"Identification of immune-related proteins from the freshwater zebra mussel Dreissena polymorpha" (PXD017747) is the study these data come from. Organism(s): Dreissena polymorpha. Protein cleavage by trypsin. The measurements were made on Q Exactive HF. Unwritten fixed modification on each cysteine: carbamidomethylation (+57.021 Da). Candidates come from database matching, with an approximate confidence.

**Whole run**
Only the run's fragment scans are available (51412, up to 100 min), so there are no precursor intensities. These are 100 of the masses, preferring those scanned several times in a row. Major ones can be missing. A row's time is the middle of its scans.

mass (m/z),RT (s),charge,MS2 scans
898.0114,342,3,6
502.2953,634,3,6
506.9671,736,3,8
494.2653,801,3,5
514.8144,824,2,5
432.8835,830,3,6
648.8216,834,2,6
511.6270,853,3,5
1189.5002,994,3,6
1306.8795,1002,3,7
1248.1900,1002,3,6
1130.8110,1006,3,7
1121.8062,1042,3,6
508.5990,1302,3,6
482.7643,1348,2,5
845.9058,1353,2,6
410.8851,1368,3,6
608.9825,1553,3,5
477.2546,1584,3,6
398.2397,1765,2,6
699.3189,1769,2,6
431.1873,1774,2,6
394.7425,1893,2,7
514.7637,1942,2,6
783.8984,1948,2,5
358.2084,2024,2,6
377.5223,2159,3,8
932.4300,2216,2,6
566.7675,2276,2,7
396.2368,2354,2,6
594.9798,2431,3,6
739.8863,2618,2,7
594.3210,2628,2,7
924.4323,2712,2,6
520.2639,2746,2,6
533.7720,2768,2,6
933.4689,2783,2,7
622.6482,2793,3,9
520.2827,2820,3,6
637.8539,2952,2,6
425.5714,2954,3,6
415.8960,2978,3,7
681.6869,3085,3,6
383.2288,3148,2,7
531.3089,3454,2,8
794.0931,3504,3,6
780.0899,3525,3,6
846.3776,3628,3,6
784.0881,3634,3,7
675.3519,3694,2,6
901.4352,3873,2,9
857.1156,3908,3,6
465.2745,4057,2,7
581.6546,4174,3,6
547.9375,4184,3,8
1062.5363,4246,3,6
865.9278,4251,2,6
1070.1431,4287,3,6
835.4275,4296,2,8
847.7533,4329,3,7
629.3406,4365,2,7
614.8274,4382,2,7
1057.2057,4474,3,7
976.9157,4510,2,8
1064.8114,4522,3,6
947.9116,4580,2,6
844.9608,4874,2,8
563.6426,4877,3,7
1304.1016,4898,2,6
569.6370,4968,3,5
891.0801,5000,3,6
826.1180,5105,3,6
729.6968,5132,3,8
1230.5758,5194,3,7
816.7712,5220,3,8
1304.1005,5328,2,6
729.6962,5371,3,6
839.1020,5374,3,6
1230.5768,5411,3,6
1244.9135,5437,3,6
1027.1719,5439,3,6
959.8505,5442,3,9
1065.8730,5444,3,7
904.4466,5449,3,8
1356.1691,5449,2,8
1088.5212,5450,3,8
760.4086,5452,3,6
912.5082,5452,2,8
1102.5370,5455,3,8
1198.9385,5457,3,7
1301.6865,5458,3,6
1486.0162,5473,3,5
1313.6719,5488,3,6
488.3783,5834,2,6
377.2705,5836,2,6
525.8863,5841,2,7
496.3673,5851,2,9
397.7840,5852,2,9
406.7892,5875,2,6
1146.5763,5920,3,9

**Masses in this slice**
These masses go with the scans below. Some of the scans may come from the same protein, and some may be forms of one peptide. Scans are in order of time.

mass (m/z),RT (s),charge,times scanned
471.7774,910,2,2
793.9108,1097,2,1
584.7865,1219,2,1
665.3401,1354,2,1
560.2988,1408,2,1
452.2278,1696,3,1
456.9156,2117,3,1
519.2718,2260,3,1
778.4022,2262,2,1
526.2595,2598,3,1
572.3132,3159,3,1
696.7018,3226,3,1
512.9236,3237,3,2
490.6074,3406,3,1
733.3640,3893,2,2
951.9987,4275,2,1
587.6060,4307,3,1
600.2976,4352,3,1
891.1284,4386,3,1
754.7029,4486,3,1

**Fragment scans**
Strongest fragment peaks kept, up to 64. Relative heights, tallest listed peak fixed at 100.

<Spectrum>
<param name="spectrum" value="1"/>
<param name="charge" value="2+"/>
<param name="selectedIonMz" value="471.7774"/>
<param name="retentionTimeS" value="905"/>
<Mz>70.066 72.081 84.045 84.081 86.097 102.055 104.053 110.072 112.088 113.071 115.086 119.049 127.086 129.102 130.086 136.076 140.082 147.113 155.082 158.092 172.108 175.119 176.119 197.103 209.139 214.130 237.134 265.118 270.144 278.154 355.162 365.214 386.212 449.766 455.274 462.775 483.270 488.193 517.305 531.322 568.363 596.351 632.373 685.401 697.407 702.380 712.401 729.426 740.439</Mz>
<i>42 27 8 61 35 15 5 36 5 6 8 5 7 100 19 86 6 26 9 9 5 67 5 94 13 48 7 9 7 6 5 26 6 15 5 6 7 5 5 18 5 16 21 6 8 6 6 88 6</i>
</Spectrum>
What each peak is: imm(P) 70.066, imm(L/I) 86.097, imm(R-NH3) 112.088, y1-NH3 158.092, y1 175.119, b2-NH3 197.103, b2 214.130, int(PTA) 270.144, y7 2+ 365.214, a5 455.274, prec-H2O 2+ 462.775, b5 483.270, y5 531.322, b6 596.351, y6 632.373, y7-NH3 712.401, y7 729.426
Rank 1: GRPTALTAR (secure)
Protein: RRM domain-containing protein (DPMN_181883, A0A9D4DEH4)

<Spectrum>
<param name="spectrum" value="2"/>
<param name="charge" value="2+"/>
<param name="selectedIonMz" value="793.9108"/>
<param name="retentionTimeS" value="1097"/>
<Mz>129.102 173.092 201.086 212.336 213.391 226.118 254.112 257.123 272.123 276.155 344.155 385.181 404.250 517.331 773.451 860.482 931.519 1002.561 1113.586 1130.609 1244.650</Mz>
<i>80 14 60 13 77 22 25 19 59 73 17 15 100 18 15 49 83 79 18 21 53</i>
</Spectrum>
What each peak is: a2 173.092, b2 201.086, b3-H2O 254.112, int(AAN) 257.123, b3 272.123, y2 276.155, int(AASN) 344.155, int(AANQ) 385.181, y3 404.250, y4 517.331, y7 773.451, y8 860.482, y9 931.519, y10 1002.561, y11-NH3 1113.586, y11 1130.609, y12 1244.650
Rank 1: EAAANQAASNAAIKKE (secure)
Protein: PABC domain-containing protein (DPMN_187705, A0A9D4DR43)

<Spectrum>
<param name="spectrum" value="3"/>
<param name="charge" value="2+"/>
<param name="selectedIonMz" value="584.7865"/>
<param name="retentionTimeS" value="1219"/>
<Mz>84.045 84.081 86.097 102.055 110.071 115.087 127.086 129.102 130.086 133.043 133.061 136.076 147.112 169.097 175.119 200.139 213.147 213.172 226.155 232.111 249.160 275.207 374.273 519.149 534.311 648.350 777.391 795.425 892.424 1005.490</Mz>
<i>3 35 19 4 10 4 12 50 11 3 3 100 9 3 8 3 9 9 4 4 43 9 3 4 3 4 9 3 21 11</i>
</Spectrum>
What each peak is: imm(E-H2O) 84.045, imm(K-NH3) 84.081, imm(L/I) 86.097, imm(E) 102.055, y1-H2O 129.102, y1-NH3 130.086, imm(C(cam)) 133.043, imm(Y) 136.076, y1 147.112, a2 249.160, y2 275.207, y3 374.273, int(DENC) 519.149, y4 534.311, y5 648.350, y6 777.391, y7 892.424, y8 1005.490
Rank 1: YLDENCVKK (secure)
Protein: Adenosylhomocysteinase (DPMN_193102, A0A9D3Y3L3)

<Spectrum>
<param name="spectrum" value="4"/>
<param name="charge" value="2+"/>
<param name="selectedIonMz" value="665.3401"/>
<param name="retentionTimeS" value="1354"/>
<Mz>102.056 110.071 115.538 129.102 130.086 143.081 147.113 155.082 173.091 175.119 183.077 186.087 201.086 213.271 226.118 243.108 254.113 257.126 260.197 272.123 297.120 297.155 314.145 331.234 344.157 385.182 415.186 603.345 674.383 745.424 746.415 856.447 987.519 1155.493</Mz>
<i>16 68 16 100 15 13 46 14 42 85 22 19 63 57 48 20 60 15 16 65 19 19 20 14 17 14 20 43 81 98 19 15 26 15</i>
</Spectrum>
Compared with scan 2, the neutral mass is about 257.14 Da lighter. Recurring here: that scan's b2 and b3. Moved by the same mass: scan 2's y3 to 147.113 (y1 here), y4 to 260.197 (y2 here), y8 to 603.345 (y6 here), y9 to 674.383 (y7 here), y10 to 745.424 (y8 here).
What each peak is: a1 102.056, y1-H2O 129.102, y1-NH3 130.086, int(AA) 143.081, y1 147.113, a2 173.091, b2-H2O 183.077, int(AN) 186.087, b2 201.086, int(NQ) 243.108, b3-H2O 254.113, int(AAN) 257.126, y2 260.197, b3 272.123, int(ANQ) 314.145, y3 331.234, int(AASN) 344.157, int(AANQ) 385.182, y6 603.345, y7 674.383, y8 745.424, y9-NH3 856.447, y10 987.519
Rank 1: EAAANQAASNAAIK (secure)
Protein: PABC domain-containing protein (DPMN_187705, A0A9D4DR43)

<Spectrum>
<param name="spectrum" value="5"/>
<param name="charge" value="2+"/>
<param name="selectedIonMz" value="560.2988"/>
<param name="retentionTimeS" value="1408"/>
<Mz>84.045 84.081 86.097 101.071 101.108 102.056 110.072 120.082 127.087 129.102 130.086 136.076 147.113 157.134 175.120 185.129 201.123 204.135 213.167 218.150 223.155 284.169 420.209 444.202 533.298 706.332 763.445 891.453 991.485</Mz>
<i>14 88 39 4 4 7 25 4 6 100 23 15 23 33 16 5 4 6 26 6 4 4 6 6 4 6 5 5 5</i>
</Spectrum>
What each peak is: imm(E-H2O) 84.045, imm(K-NH3) 84.081, imm(L/I) 86.097, a1 101.108, imm(E) 102.056, y1-H2O 129.102, y1-NH3 130.086, y1 147.113, y2 204.135, y4 420.209, y5 533.298, y9 991.485
Rank 1: KTEDLISEGK (secure)
Protein: Exocyst complex component Sec6 (DPMN_183114, A0A9D4DH04)

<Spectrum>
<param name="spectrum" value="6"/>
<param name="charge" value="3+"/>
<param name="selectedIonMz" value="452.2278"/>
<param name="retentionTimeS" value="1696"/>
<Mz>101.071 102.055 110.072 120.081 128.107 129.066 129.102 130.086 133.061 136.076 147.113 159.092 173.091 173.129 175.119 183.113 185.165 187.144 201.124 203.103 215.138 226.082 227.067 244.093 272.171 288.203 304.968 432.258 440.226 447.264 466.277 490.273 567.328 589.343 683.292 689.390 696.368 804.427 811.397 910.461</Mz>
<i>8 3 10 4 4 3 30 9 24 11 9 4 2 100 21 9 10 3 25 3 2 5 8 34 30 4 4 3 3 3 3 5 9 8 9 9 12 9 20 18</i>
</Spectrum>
What each peak is: imm(Q) 101.071, imm(E) 102.055, y1-H2O 129.102, y1-NH3 130.086, imm(Y) 136.076, y1 147.113, a2 173.129, b2-H2O 183.113, b2 201.124, int(DQ) 244.093, y3 466.277, y4 567.328, y5 696.368, y6 811.397, y7 910.461
Rank 1: SLDQVDETYRK isolated at M+1 (secure)
Protein: Exocyst complex component Sec6 (DPMN_183114, A0A9D4DH04)

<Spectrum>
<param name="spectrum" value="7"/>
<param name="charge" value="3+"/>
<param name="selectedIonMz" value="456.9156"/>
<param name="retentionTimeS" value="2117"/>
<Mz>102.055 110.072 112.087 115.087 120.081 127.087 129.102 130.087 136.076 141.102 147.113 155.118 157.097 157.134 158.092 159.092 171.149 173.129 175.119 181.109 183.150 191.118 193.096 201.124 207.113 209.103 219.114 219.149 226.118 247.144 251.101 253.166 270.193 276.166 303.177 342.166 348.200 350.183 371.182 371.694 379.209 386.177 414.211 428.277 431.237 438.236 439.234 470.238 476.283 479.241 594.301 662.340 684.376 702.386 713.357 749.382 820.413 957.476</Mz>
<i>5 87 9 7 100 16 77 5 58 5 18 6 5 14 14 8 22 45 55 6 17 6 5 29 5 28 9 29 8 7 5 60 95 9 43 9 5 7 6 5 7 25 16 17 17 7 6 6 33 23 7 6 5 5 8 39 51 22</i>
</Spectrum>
What each peak is: imm(H) 110.072, imm(R-NH3) 112.087, y1-NH3 158.092, a2 173.129, y1 175.119, b2 201.124, y2 276.166, int(PIH) 348.200, y9-H2O 2+ 470.238, y4 476.283, y9 2+ 479.241, y6 662.340, y7 749.382, y8 820.413, y9 957.476
Rank 1: LSPIHASADSITR isolated at M+1 (secure)
Protein: Phorbol-ester/DAG-type domain-containing protein (DPMN_114631, A0A9D4KKF4)

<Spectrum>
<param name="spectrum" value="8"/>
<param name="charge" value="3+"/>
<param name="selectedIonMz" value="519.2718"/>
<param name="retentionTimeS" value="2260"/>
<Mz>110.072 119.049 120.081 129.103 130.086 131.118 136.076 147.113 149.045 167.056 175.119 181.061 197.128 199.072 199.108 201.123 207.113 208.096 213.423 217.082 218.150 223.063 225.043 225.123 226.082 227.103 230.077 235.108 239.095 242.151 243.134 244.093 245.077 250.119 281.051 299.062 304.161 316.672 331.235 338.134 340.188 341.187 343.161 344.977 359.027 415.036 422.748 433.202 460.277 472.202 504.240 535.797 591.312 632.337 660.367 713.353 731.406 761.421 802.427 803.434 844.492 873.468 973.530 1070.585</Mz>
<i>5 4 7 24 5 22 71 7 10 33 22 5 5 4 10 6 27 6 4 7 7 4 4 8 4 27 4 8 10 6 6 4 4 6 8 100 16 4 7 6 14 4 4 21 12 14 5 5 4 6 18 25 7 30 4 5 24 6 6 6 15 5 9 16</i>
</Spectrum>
What each peak is: y1 175.119, b2-NH3 225.123, b2 242.151, y2 304.161, y5 2+ 316.672, int(PEL) 340.188, y7 2+ 422.748, y3 433.202, y4 504.240, y9 2+ 535.797, y10-H2O 2+ 591.312, y5 632.337, y12-NH3 2+ 713.353, y6 731.406, y7 844.492, y8 973.530, y9 1070.585
Rank 1: LQDEPELVKAEER (secure)
Protein: phosphoenolpyruvate mutase (DPMN_014775, A0A9D4N7Y8)
Probably mixed in: YANDIEIAK/2 at m/z 518.77, with y1 147.113, y2 218.150, b2 235.108, y3 331.235, y4 460.277, y7 802.427, y8 873.468

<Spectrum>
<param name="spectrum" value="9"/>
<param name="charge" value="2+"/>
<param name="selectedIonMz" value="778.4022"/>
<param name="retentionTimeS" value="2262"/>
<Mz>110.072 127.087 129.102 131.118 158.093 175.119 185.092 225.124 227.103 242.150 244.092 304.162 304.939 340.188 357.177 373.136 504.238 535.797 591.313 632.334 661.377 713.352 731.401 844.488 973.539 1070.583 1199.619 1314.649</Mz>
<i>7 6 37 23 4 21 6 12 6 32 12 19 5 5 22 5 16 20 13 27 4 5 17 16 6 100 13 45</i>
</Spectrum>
The same neutral mass as scan 8, at another charge and at about the same time. Recurring here: scan 8's y2, y4, y5, y6, y7, y8, y9 and y9 2+.
What each peak is: y1-NH3 158.093, y1 175.119, b2-NH3 225.124, int(EP) 227.103, b2 242.150, int(QD) 244.092, y2 304.162, int(PEL) 340.188, b3 357.177, int(QDE) 373.136, y4 504.238, y9 2+ 535.797, y10-H2O 2+ 591.313, y5 632.334, y12-NH3 2+ 713.352, y6 731.401, y7 844.488, y8 973.539, y9 1070.583, y10 1199.619, y11 1314.649
Rank 1: LQDEPELVKAEER (secure)
Protein: phosphoenolpyruvate mutase (DPMN_014775, A0A9D4N7Y8)

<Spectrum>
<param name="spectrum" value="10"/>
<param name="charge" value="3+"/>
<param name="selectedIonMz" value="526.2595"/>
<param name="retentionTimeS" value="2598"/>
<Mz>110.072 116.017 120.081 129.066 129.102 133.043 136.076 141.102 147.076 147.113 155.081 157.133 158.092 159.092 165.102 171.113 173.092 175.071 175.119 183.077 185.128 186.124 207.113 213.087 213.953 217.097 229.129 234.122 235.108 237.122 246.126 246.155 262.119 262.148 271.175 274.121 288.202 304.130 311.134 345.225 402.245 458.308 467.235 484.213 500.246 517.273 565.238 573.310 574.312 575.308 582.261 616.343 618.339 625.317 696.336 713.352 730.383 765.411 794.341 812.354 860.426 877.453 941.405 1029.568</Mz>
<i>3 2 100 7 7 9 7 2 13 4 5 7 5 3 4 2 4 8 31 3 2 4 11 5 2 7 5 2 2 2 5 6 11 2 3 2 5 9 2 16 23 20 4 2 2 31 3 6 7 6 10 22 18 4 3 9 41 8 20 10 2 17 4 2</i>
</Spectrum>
What each peak is: imm(F) 120.081, imm(C(cam)) 133.043, y1-NH3 158.092, int(VA) 171.113, a2 173.092, y1 175.119, b2-H2O 183.077, int(DP) 213.087, y2-NH3 229.129, b4-H2O 2+ 234.122, int(CI-CO) 246.126, y2 246.155, int(CI) 274.121, b3-H2O 311.134, y3 345.225, y4 458.308, b4-H2O 467.235, int(RDPD) 484.213, b5-H2O 582.261, y5 618.339, y6 765.411, b7-H2O 794.341, b7 812.354, b8-H2O 941.405
Rank 1: EAQRDPDFCIVAR (probable)
Protein: phosphoenolpyruvate mutase (DPMN_014775, A0A9D4N7Y8)

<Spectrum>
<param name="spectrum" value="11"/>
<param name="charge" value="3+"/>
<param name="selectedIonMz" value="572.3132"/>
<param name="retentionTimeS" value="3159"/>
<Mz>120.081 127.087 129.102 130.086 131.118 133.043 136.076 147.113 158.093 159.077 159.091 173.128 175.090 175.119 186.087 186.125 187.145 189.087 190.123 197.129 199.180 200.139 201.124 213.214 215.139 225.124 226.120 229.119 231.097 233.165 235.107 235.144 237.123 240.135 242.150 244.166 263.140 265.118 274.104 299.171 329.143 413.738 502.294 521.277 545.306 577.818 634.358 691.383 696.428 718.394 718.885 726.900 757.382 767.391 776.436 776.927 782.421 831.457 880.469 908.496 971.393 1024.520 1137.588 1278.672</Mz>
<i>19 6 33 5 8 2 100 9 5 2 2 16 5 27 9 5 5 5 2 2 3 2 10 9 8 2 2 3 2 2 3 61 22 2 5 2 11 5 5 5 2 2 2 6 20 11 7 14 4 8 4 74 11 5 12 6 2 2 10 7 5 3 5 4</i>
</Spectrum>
What each peak is: imm(Y) 136.076, y1-NH3 158.093, y1 175.119, int(AN) 186.087, a2 235.144, int(LQ) 242.150, b2 263.140, int(ANL) 299.171, y8 2+ 521.277, y4 545.306, y9 2+ 577.818, y10 2+ 634.358, y11 2+ 691.383, y12-NH3 2+ 718.394, y12 2+ 726.900, y6 757.382, y13 2+ 776.436, y8-NH3 1024.520
Rank 1: YVANLLQRPDQLER (secure)
Protein: Exocyst complex component Sec6 (DPMN_183114, A0A9D4DH04)

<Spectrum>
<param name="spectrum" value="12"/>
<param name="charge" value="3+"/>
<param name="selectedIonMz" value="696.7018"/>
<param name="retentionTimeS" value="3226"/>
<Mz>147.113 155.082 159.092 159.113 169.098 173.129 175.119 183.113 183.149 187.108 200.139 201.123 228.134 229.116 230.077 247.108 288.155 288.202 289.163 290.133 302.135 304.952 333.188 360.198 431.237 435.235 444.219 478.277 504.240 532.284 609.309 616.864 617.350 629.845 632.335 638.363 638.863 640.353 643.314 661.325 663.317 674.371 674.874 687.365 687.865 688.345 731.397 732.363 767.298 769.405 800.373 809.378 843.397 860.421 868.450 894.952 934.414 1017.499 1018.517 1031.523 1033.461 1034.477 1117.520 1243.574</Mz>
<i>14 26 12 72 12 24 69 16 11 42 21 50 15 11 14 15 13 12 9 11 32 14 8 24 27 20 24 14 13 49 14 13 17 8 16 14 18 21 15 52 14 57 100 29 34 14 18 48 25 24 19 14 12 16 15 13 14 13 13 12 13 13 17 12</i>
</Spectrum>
What each peak is: y1 175.119, a2 201.123, b2 229.116, y4 504.240, b4 532.284, y5 632.335, y6 731.397, y13-H2O 2+ 769.405, b8 1017.499, b10 1243.574
Rank 1: EVFRLQDEPELVKAEER isolated at M+1 (secure)
Protein: phosphoenolpyruvate mutase (DPMN_014775, A0A9D4N7Y8)

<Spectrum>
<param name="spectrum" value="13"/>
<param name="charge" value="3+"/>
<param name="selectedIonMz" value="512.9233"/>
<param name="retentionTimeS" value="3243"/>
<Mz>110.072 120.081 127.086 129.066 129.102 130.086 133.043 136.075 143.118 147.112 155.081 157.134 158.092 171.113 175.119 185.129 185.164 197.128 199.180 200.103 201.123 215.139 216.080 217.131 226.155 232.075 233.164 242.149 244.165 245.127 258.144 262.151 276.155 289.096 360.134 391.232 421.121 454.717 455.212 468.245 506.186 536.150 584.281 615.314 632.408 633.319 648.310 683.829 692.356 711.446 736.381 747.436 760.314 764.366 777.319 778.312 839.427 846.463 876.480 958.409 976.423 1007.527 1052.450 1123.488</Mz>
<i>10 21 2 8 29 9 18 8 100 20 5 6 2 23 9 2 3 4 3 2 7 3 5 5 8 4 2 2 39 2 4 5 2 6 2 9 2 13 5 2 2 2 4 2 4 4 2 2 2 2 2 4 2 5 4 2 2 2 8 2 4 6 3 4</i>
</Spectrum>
What each peak is: imm(F) 120.081, int(AG) 129.066, y1-H2O 129.102, y1-NH3 130.086, imm(C(cam)) 133.043, a2 143.118, y1 147.112, int(IA-CO) 157.134, b2 171.113, int(IA) 185.129, int(AGA) 200.103, y2-H2O 226.155, int(AC) 232.075, b3 242.149, y2 244.165, int(FP) 245.127, int(GAC) 289.096, int(AGAC) 360.134, y3 391.232, int(CME) 421.121, int(CMED) 536.150, y9 2+ 584.281, y5 632.408, y11 2+ 648.310, y12 2+ 683.829, y6 747.436, y7 876.480, y8 1007.527
Rank 1: GIAGACMEDKLFPK (secure)
Protein: phosphoenolpyruvate mutase (DPMN_014775, A0A9D4N7Y8)

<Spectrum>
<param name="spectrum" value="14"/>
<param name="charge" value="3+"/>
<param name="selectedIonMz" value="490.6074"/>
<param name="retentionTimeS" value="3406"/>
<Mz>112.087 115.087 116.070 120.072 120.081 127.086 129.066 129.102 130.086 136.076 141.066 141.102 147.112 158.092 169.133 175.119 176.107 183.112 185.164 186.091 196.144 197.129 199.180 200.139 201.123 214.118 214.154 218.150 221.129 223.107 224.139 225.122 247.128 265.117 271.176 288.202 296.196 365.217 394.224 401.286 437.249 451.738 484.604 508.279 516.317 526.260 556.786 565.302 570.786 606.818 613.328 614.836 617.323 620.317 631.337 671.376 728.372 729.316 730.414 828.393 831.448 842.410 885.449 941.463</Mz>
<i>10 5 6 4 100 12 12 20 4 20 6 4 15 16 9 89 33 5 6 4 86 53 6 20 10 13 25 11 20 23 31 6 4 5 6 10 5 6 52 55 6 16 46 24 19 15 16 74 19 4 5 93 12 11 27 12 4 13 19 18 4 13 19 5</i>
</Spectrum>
What each peak is: imm(R-NH3) 112.087, y1-NH3 158.092, y1 175.119, int(VN) 214.118, a2 214.154, b2-H2O 224.139, b2-NH3 225.122, y2-NH3 271.176, y2 288.202, y6 2+ 394.224, y3 401.286, b4-H2O 437.249, y7 2+ 451.738, prec-H2O 3+ 484.604, y8 2+ 508.279, y4 516.317, b9-H2O 2+ 526.260, y9-NH3 2+ 556.786, y9 2+ 565.302, y5-H2O 613.328, y10 2+ 614.836, y5 631.337, y11 2+ 671.376, y7-NH3 885.449
Rank 1: QLVNIDRDDLLR (secure)
Protein: SAM-dependent MTase RsmB/NOP-type domain-containing protein (DPMN_162895, A0A9D4EQ76)

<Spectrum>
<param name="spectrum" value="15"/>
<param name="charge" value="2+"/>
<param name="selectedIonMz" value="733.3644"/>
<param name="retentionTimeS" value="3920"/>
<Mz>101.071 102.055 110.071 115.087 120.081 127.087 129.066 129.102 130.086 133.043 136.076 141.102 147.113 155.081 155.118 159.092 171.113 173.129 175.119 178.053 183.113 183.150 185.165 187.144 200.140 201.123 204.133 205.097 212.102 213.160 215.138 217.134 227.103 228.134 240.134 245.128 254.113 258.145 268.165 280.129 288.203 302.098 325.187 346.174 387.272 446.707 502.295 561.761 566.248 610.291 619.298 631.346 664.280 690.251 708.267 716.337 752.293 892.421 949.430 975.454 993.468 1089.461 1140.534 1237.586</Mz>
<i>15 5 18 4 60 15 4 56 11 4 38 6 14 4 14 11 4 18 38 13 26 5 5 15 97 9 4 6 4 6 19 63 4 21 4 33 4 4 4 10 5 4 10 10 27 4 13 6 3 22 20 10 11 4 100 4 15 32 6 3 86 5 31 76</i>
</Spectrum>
What each peak is: -
Rank 1: unidentified

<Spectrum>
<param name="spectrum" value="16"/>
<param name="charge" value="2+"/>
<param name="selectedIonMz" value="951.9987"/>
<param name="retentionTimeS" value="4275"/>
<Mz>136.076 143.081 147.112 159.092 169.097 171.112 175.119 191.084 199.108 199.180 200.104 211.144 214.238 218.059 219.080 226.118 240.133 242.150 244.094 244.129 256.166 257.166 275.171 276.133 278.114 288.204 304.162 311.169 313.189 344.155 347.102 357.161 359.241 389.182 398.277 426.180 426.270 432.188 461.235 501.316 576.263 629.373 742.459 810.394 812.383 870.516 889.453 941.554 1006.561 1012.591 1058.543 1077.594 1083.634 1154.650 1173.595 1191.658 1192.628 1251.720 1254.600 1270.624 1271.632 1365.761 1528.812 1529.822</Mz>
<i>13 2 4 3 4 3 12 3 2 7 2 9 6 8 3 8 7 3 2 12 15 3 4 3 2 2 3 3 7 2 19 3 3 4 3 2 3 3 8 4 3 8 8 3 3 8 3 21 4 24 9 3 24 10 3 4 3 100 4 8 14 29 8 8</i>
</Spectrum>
What each peak is: imm(Y) 136.076, int(AA) 143.081, int(PA) 169.097, y1 175.119, int(SM-CO) 191.084, int(AQ) 200.104, int(SM) 219.080, b3-H2O 226.118, int(PAA) 240.133, int(QL) 242.150, b3 244.129, int(AAL) 256.166, int(YN) 278.114, y2 288.204, int(PAAA) 311.169, int(AQL) 313.189, b4-H2O 357.161, y3 359.241, y5 501.316, y6 629.373, y7 742.459, y8 870.516, y9 941.554, y10 1012.591, y11 1083.634, y13 1251.720, y14 1365.761, y15 1528.812, y15 13C 1529.822
Rank 1: GVSMYNPAAAAQLQAAALR (secure)
Protein: RRM domain-containing protein (DPMN_181883, A0A9D4DEH4)

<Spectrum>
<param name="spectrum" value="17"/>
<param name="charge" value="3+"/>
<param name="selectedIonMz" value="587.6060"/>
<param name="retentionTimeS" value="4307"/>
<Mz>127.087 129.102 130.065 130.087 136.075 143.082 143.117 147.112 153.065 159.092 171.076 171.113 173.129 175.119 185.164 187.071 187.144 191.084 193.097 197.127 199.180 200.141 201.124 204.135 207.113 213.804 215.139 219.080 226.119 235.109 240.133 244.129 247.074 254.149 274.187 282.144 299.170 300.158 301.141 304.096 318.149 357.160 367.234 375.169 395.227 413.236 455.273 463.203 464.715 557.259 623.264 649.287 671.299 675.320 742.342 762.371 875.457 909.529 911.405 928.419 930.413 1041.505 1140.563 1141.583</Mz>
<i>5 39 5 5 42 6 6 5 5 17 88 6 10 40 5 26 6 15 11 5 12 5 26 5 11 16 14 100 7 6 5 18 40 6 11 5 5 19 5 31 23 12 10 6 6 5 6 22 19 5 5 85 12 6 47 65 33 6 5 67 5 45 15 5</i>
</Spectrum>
What each peak is: imm(W) 159.092, y1 175.119, a2 219.080, int(GVS-H2O) 226.119, int(GVS) 244.129, b2 247.074, b3 304.096, int(VSM) 318.149, int(MGVS) 375.169, y7 2+ 464.715, y4 557.259, y5 671.299, y6 742.342, y7-NH3 911.405, y7 928.419, y8 1041.505, y9 1140.563
Rank 1: DMGVSMVIWANHNMR (secure)
Protein: phosphoenolpyruvate mutase (DPMN_014775, A0A9D4N7Y8)
Probably mixed in: EGLLLWCQR/2 at m/z 587.81, with b2 187.071, b4 413.236, y4 649.287, y5 762.371, y6 875.457

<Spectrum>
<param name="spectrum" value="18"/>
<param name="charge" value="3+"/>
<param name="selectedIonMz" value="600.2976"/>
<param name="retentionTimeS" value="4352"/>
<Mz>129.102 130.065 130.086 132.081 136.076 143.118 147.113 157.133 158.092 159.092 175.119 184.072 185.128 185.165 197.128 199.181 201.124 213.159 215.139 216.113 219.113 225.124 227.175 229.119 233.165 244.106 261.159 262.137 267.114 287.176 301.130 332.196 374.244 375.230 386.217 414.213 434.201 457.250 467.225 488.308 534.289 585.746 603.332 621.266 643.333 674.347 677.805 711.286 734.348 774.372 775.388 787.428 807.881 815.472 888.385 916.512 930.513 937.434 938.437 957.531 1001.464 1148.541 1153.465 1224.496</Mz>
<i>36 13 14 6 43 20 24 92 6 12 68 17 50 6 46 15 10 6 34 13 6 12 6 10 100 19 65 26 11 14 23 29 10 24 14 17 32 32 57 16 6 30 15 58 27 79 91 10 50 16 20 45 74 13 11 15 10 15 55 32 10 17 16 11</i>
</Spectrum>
What each peak is: imm(Y) 136.076, a2 157.133, y1-NH3 158.092, y1 175.119, b2 185.128, int(LL-CO) 199.181, int(LL) 227.175, int(LF-CO) 233.165, int(LF) 261.159, b3 332.196, int(LFL) 374.244, y6 2+ 434.201, y3 467.225, y9 2+ 585.746, y10 2+ 621.266, y11 2+ 677.805, y12 2+ 734.348, y13 2+ 807.881, y9-NH3 1153.465, y10-NH3 1224.496
Rank 1: ALFLLAGMDREDYER (secure)
Protein: SAM-dependent MTase RsmB/NOP-type domain-containing protein (DPMN_162895, A0A9D4EQ76)

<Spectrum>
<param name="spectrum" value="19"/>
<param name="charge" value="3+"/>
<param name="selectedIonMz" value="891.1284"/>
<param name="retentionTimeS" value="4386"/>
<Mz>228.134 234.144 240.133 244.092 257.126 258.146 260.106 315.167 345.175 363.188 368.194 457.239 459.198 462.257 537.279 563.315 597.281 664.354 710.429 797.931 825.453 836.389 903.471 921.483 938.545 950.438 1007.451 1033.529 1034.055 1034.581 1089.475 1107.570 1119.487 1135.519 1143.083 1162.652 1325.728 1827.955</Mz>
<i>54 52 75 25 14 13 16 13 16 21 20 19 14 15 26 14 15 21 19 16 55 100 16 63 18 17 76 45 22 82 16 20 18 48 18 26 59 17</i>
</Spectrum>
What each peak is: int(VQ) 228.134, y2 234.144, b3-H2O 240.133, int(QQ) 257.126, b3 258.146, int(MQ) 260.106, int(SVQ) 315.167, y3-H2O 345.175, y3 363.188, b4-H2O 368.194, b5 457.239, int(QAMQ) 459.198, y4 462.257, y6 664.354, y9-H2O 903.471, y9 921.483, y19-NH3 2+ 1033.529, y10 1034.581, y20 2+ 1107.570, y21 2+ 1143.083, y11 1162.652, y12 1325.728
Rank 1: ASVQAMQQTSAEIYKLGSLTTVESK isolated at M+1 (probable)
Protein: phosphoenolpyruvate mutase (DPMN_014775, A0A9D4N7Y8)

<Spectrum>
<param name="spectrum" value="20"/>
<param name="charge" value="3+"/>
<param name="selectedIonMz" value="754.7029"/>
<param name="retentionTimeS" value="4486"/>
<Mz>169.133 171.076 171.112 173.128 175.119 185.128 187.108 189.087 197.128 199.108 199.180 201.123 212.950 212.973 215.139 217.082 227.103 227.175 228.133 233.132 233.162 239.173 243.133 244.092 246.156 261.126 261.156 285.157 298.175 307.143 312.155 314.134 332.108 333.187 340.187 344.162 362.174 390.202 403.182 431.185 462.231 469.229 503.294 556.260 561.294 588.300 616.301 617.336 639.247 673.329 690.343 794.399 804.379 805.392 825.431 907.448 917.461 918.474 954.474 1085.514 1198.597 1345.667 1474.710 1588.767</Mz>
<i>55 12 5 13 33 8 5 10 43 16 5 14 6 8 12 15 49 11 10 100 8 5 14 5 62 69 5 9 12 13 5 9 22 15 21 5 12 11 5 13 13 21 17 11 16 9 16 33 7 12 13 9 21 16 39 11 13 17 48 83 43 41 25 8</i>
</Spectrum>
What each peak is: int(TS-H2O) 171.076, int(GI) 171.112, int(IS-CO) 173.128, y1 175.119, int(TS) 189.087, b2-CH4SO 197.128, int(PE-CO) 199.108, int(IS) 201.123, int(LT) 215.139, int(PE) 227.103, a2 233.132, int(EL) 243.133, y2 246.156, b2 261.126, int(NGI) 285.157, b3-CH4SO 298.175, int(SPE) 314.134, y3 333.187, int(PEL) 340.187, b3-H2O 344.162, b3 362.174, int(LEF) 390.202, y9-NH3 2+ 469.229, y5 503.294, int(PELEF) 616.301, y6 617.336, y14 2+ 794.399, y8 825.431, y16 2+ 907.448, y9 954.474, y10 1085.514, y11 1198.597, y12 1345.667, y13 1474.710
Rank 1: M[Oxidation]LTSPELEFIMEAHNGISAR (secure)
Protein: phosphoenolpyruvate mutase (DPMN_014775, A0A9D4N7Y8)

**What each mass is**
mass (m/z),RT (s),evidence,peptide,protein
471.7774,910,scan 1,GRPTALTAR,RRM domain-containing protein (A0A9D4DEH4)
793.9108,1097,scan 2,EAAANQAASNAAIKKE,PABC domain-containing protein (A0A9D4DR43)
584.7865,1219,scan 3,YLDENCVKK,Adenosylhomocysteinase (A0A9D3Y3L3)
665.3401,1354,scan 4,EAAANQAASNAAIK,PABC domain-containing protein (A0A9D4DR43)
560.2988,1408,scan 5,KTEDLISEGK,Exocyst complex component Sec6 (A0A9D4DH04)
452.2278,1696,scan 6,SLDQVDETYRK isolated at M+1,Exocyst complex component Sec6 (A0A9D4DH04)
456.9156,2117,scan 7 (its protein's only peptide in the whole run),LSPIHASADSITR isolated at M+1,Phorbol-ester/DAG-type domain-containing protein (A0A9D4KKF4) (rests on one peptide)
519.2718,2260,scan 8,LQDEPELVKAEER,phosphoenolpyruvate mutase (A0A9D4N7Y8)
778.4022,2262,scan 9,LQDEPELVKAEER,phosphoenolpyruvate mutase (A0A9D4N7Y8)
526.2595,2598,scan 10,EAQRDPDFCIVAR,phosphoenolpyruvate mutase (A0A9D4N7Y8)
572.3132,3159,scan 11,YVANLLQRPDQLER,Exocyst complex component Sec6 (A0A9D4DH04)
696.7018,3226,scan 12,EVFRLQDEPELVKAEER isolated at M+1,phosphoenolpyruvate mutase (A0A9D4N7Y8)
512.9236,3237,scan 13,GIAGACMEDKLFPK,phosphoenolpyruvate mutase (A0A9D4N7Y8)
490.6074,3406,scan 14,QLVNIDRDDLLR,SAM-dependent MTase RsmB/NOP-type domain-containing protein (A0A9D4EQ76)
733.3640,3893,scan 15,unknown,-
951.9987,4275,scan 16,GVSMYNPAAAAQLQAAALR,RRM domain-containing protein (A0A9D4DEH4)
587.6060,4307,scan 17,DMGVSMVIWANHNMR,phosphoenolpyruvate mutase (A0A9D4N7Y8)
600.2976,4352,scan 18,ALFLLAGMDREDYER,SAM-dependent MTase RsmB/NOP-type domain-containing protein (A0A9D4EQ76)
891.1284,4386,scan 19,ASVQAMQQTSAEIYKLGSLTTVESK isolated at M+1,phosphoenolpyruvate mutase (A0A9D4N7Y8)
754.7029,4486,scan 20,M[Oxidation]LTSPELEFIMEAHNGISAR,phosphoenolpyruvate mutase (A0A9D4N7Y8)

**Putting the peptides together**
- Scans 1 and 16: 2 peptides of RRM domain-containing protein (DPMN_181883, A0A9D4DEH4). These scans cover residues 226-253 of its 363 residues.
- Scans 2 and 4: 2 peptides of PABC domain-containing protein (DPMN_187705, A0A9D4DR43). These scans cover residues 121-136 of its 136 residues.
- Scans 5, 6 and 11: 3 peptides of Exocyst complex component Sec6 (DPMN_183114, A0A9D4DH04). These scans cover residues 28-41, 91-101 and 141-150 of its 754 residues.
- Scans 8, 9, 10, 12, 13, 17, 19 and 20: 7 peptides of phosphoenolpyruvate mutase (DPMN_014775, A0A9D4N7Y8). These scans cover residues 57-76, 150-163, 190-202, 272-311 and 317-333 of its 338 residues.
- Scans 14 and 18: 2 peptides of SAM-dependent MTase RsmB/NOP-type domain-containing protein (DPMN_162895, A0A9D4EQ76). These scans cover residues 488-499 and 566-580 of its 600 residues.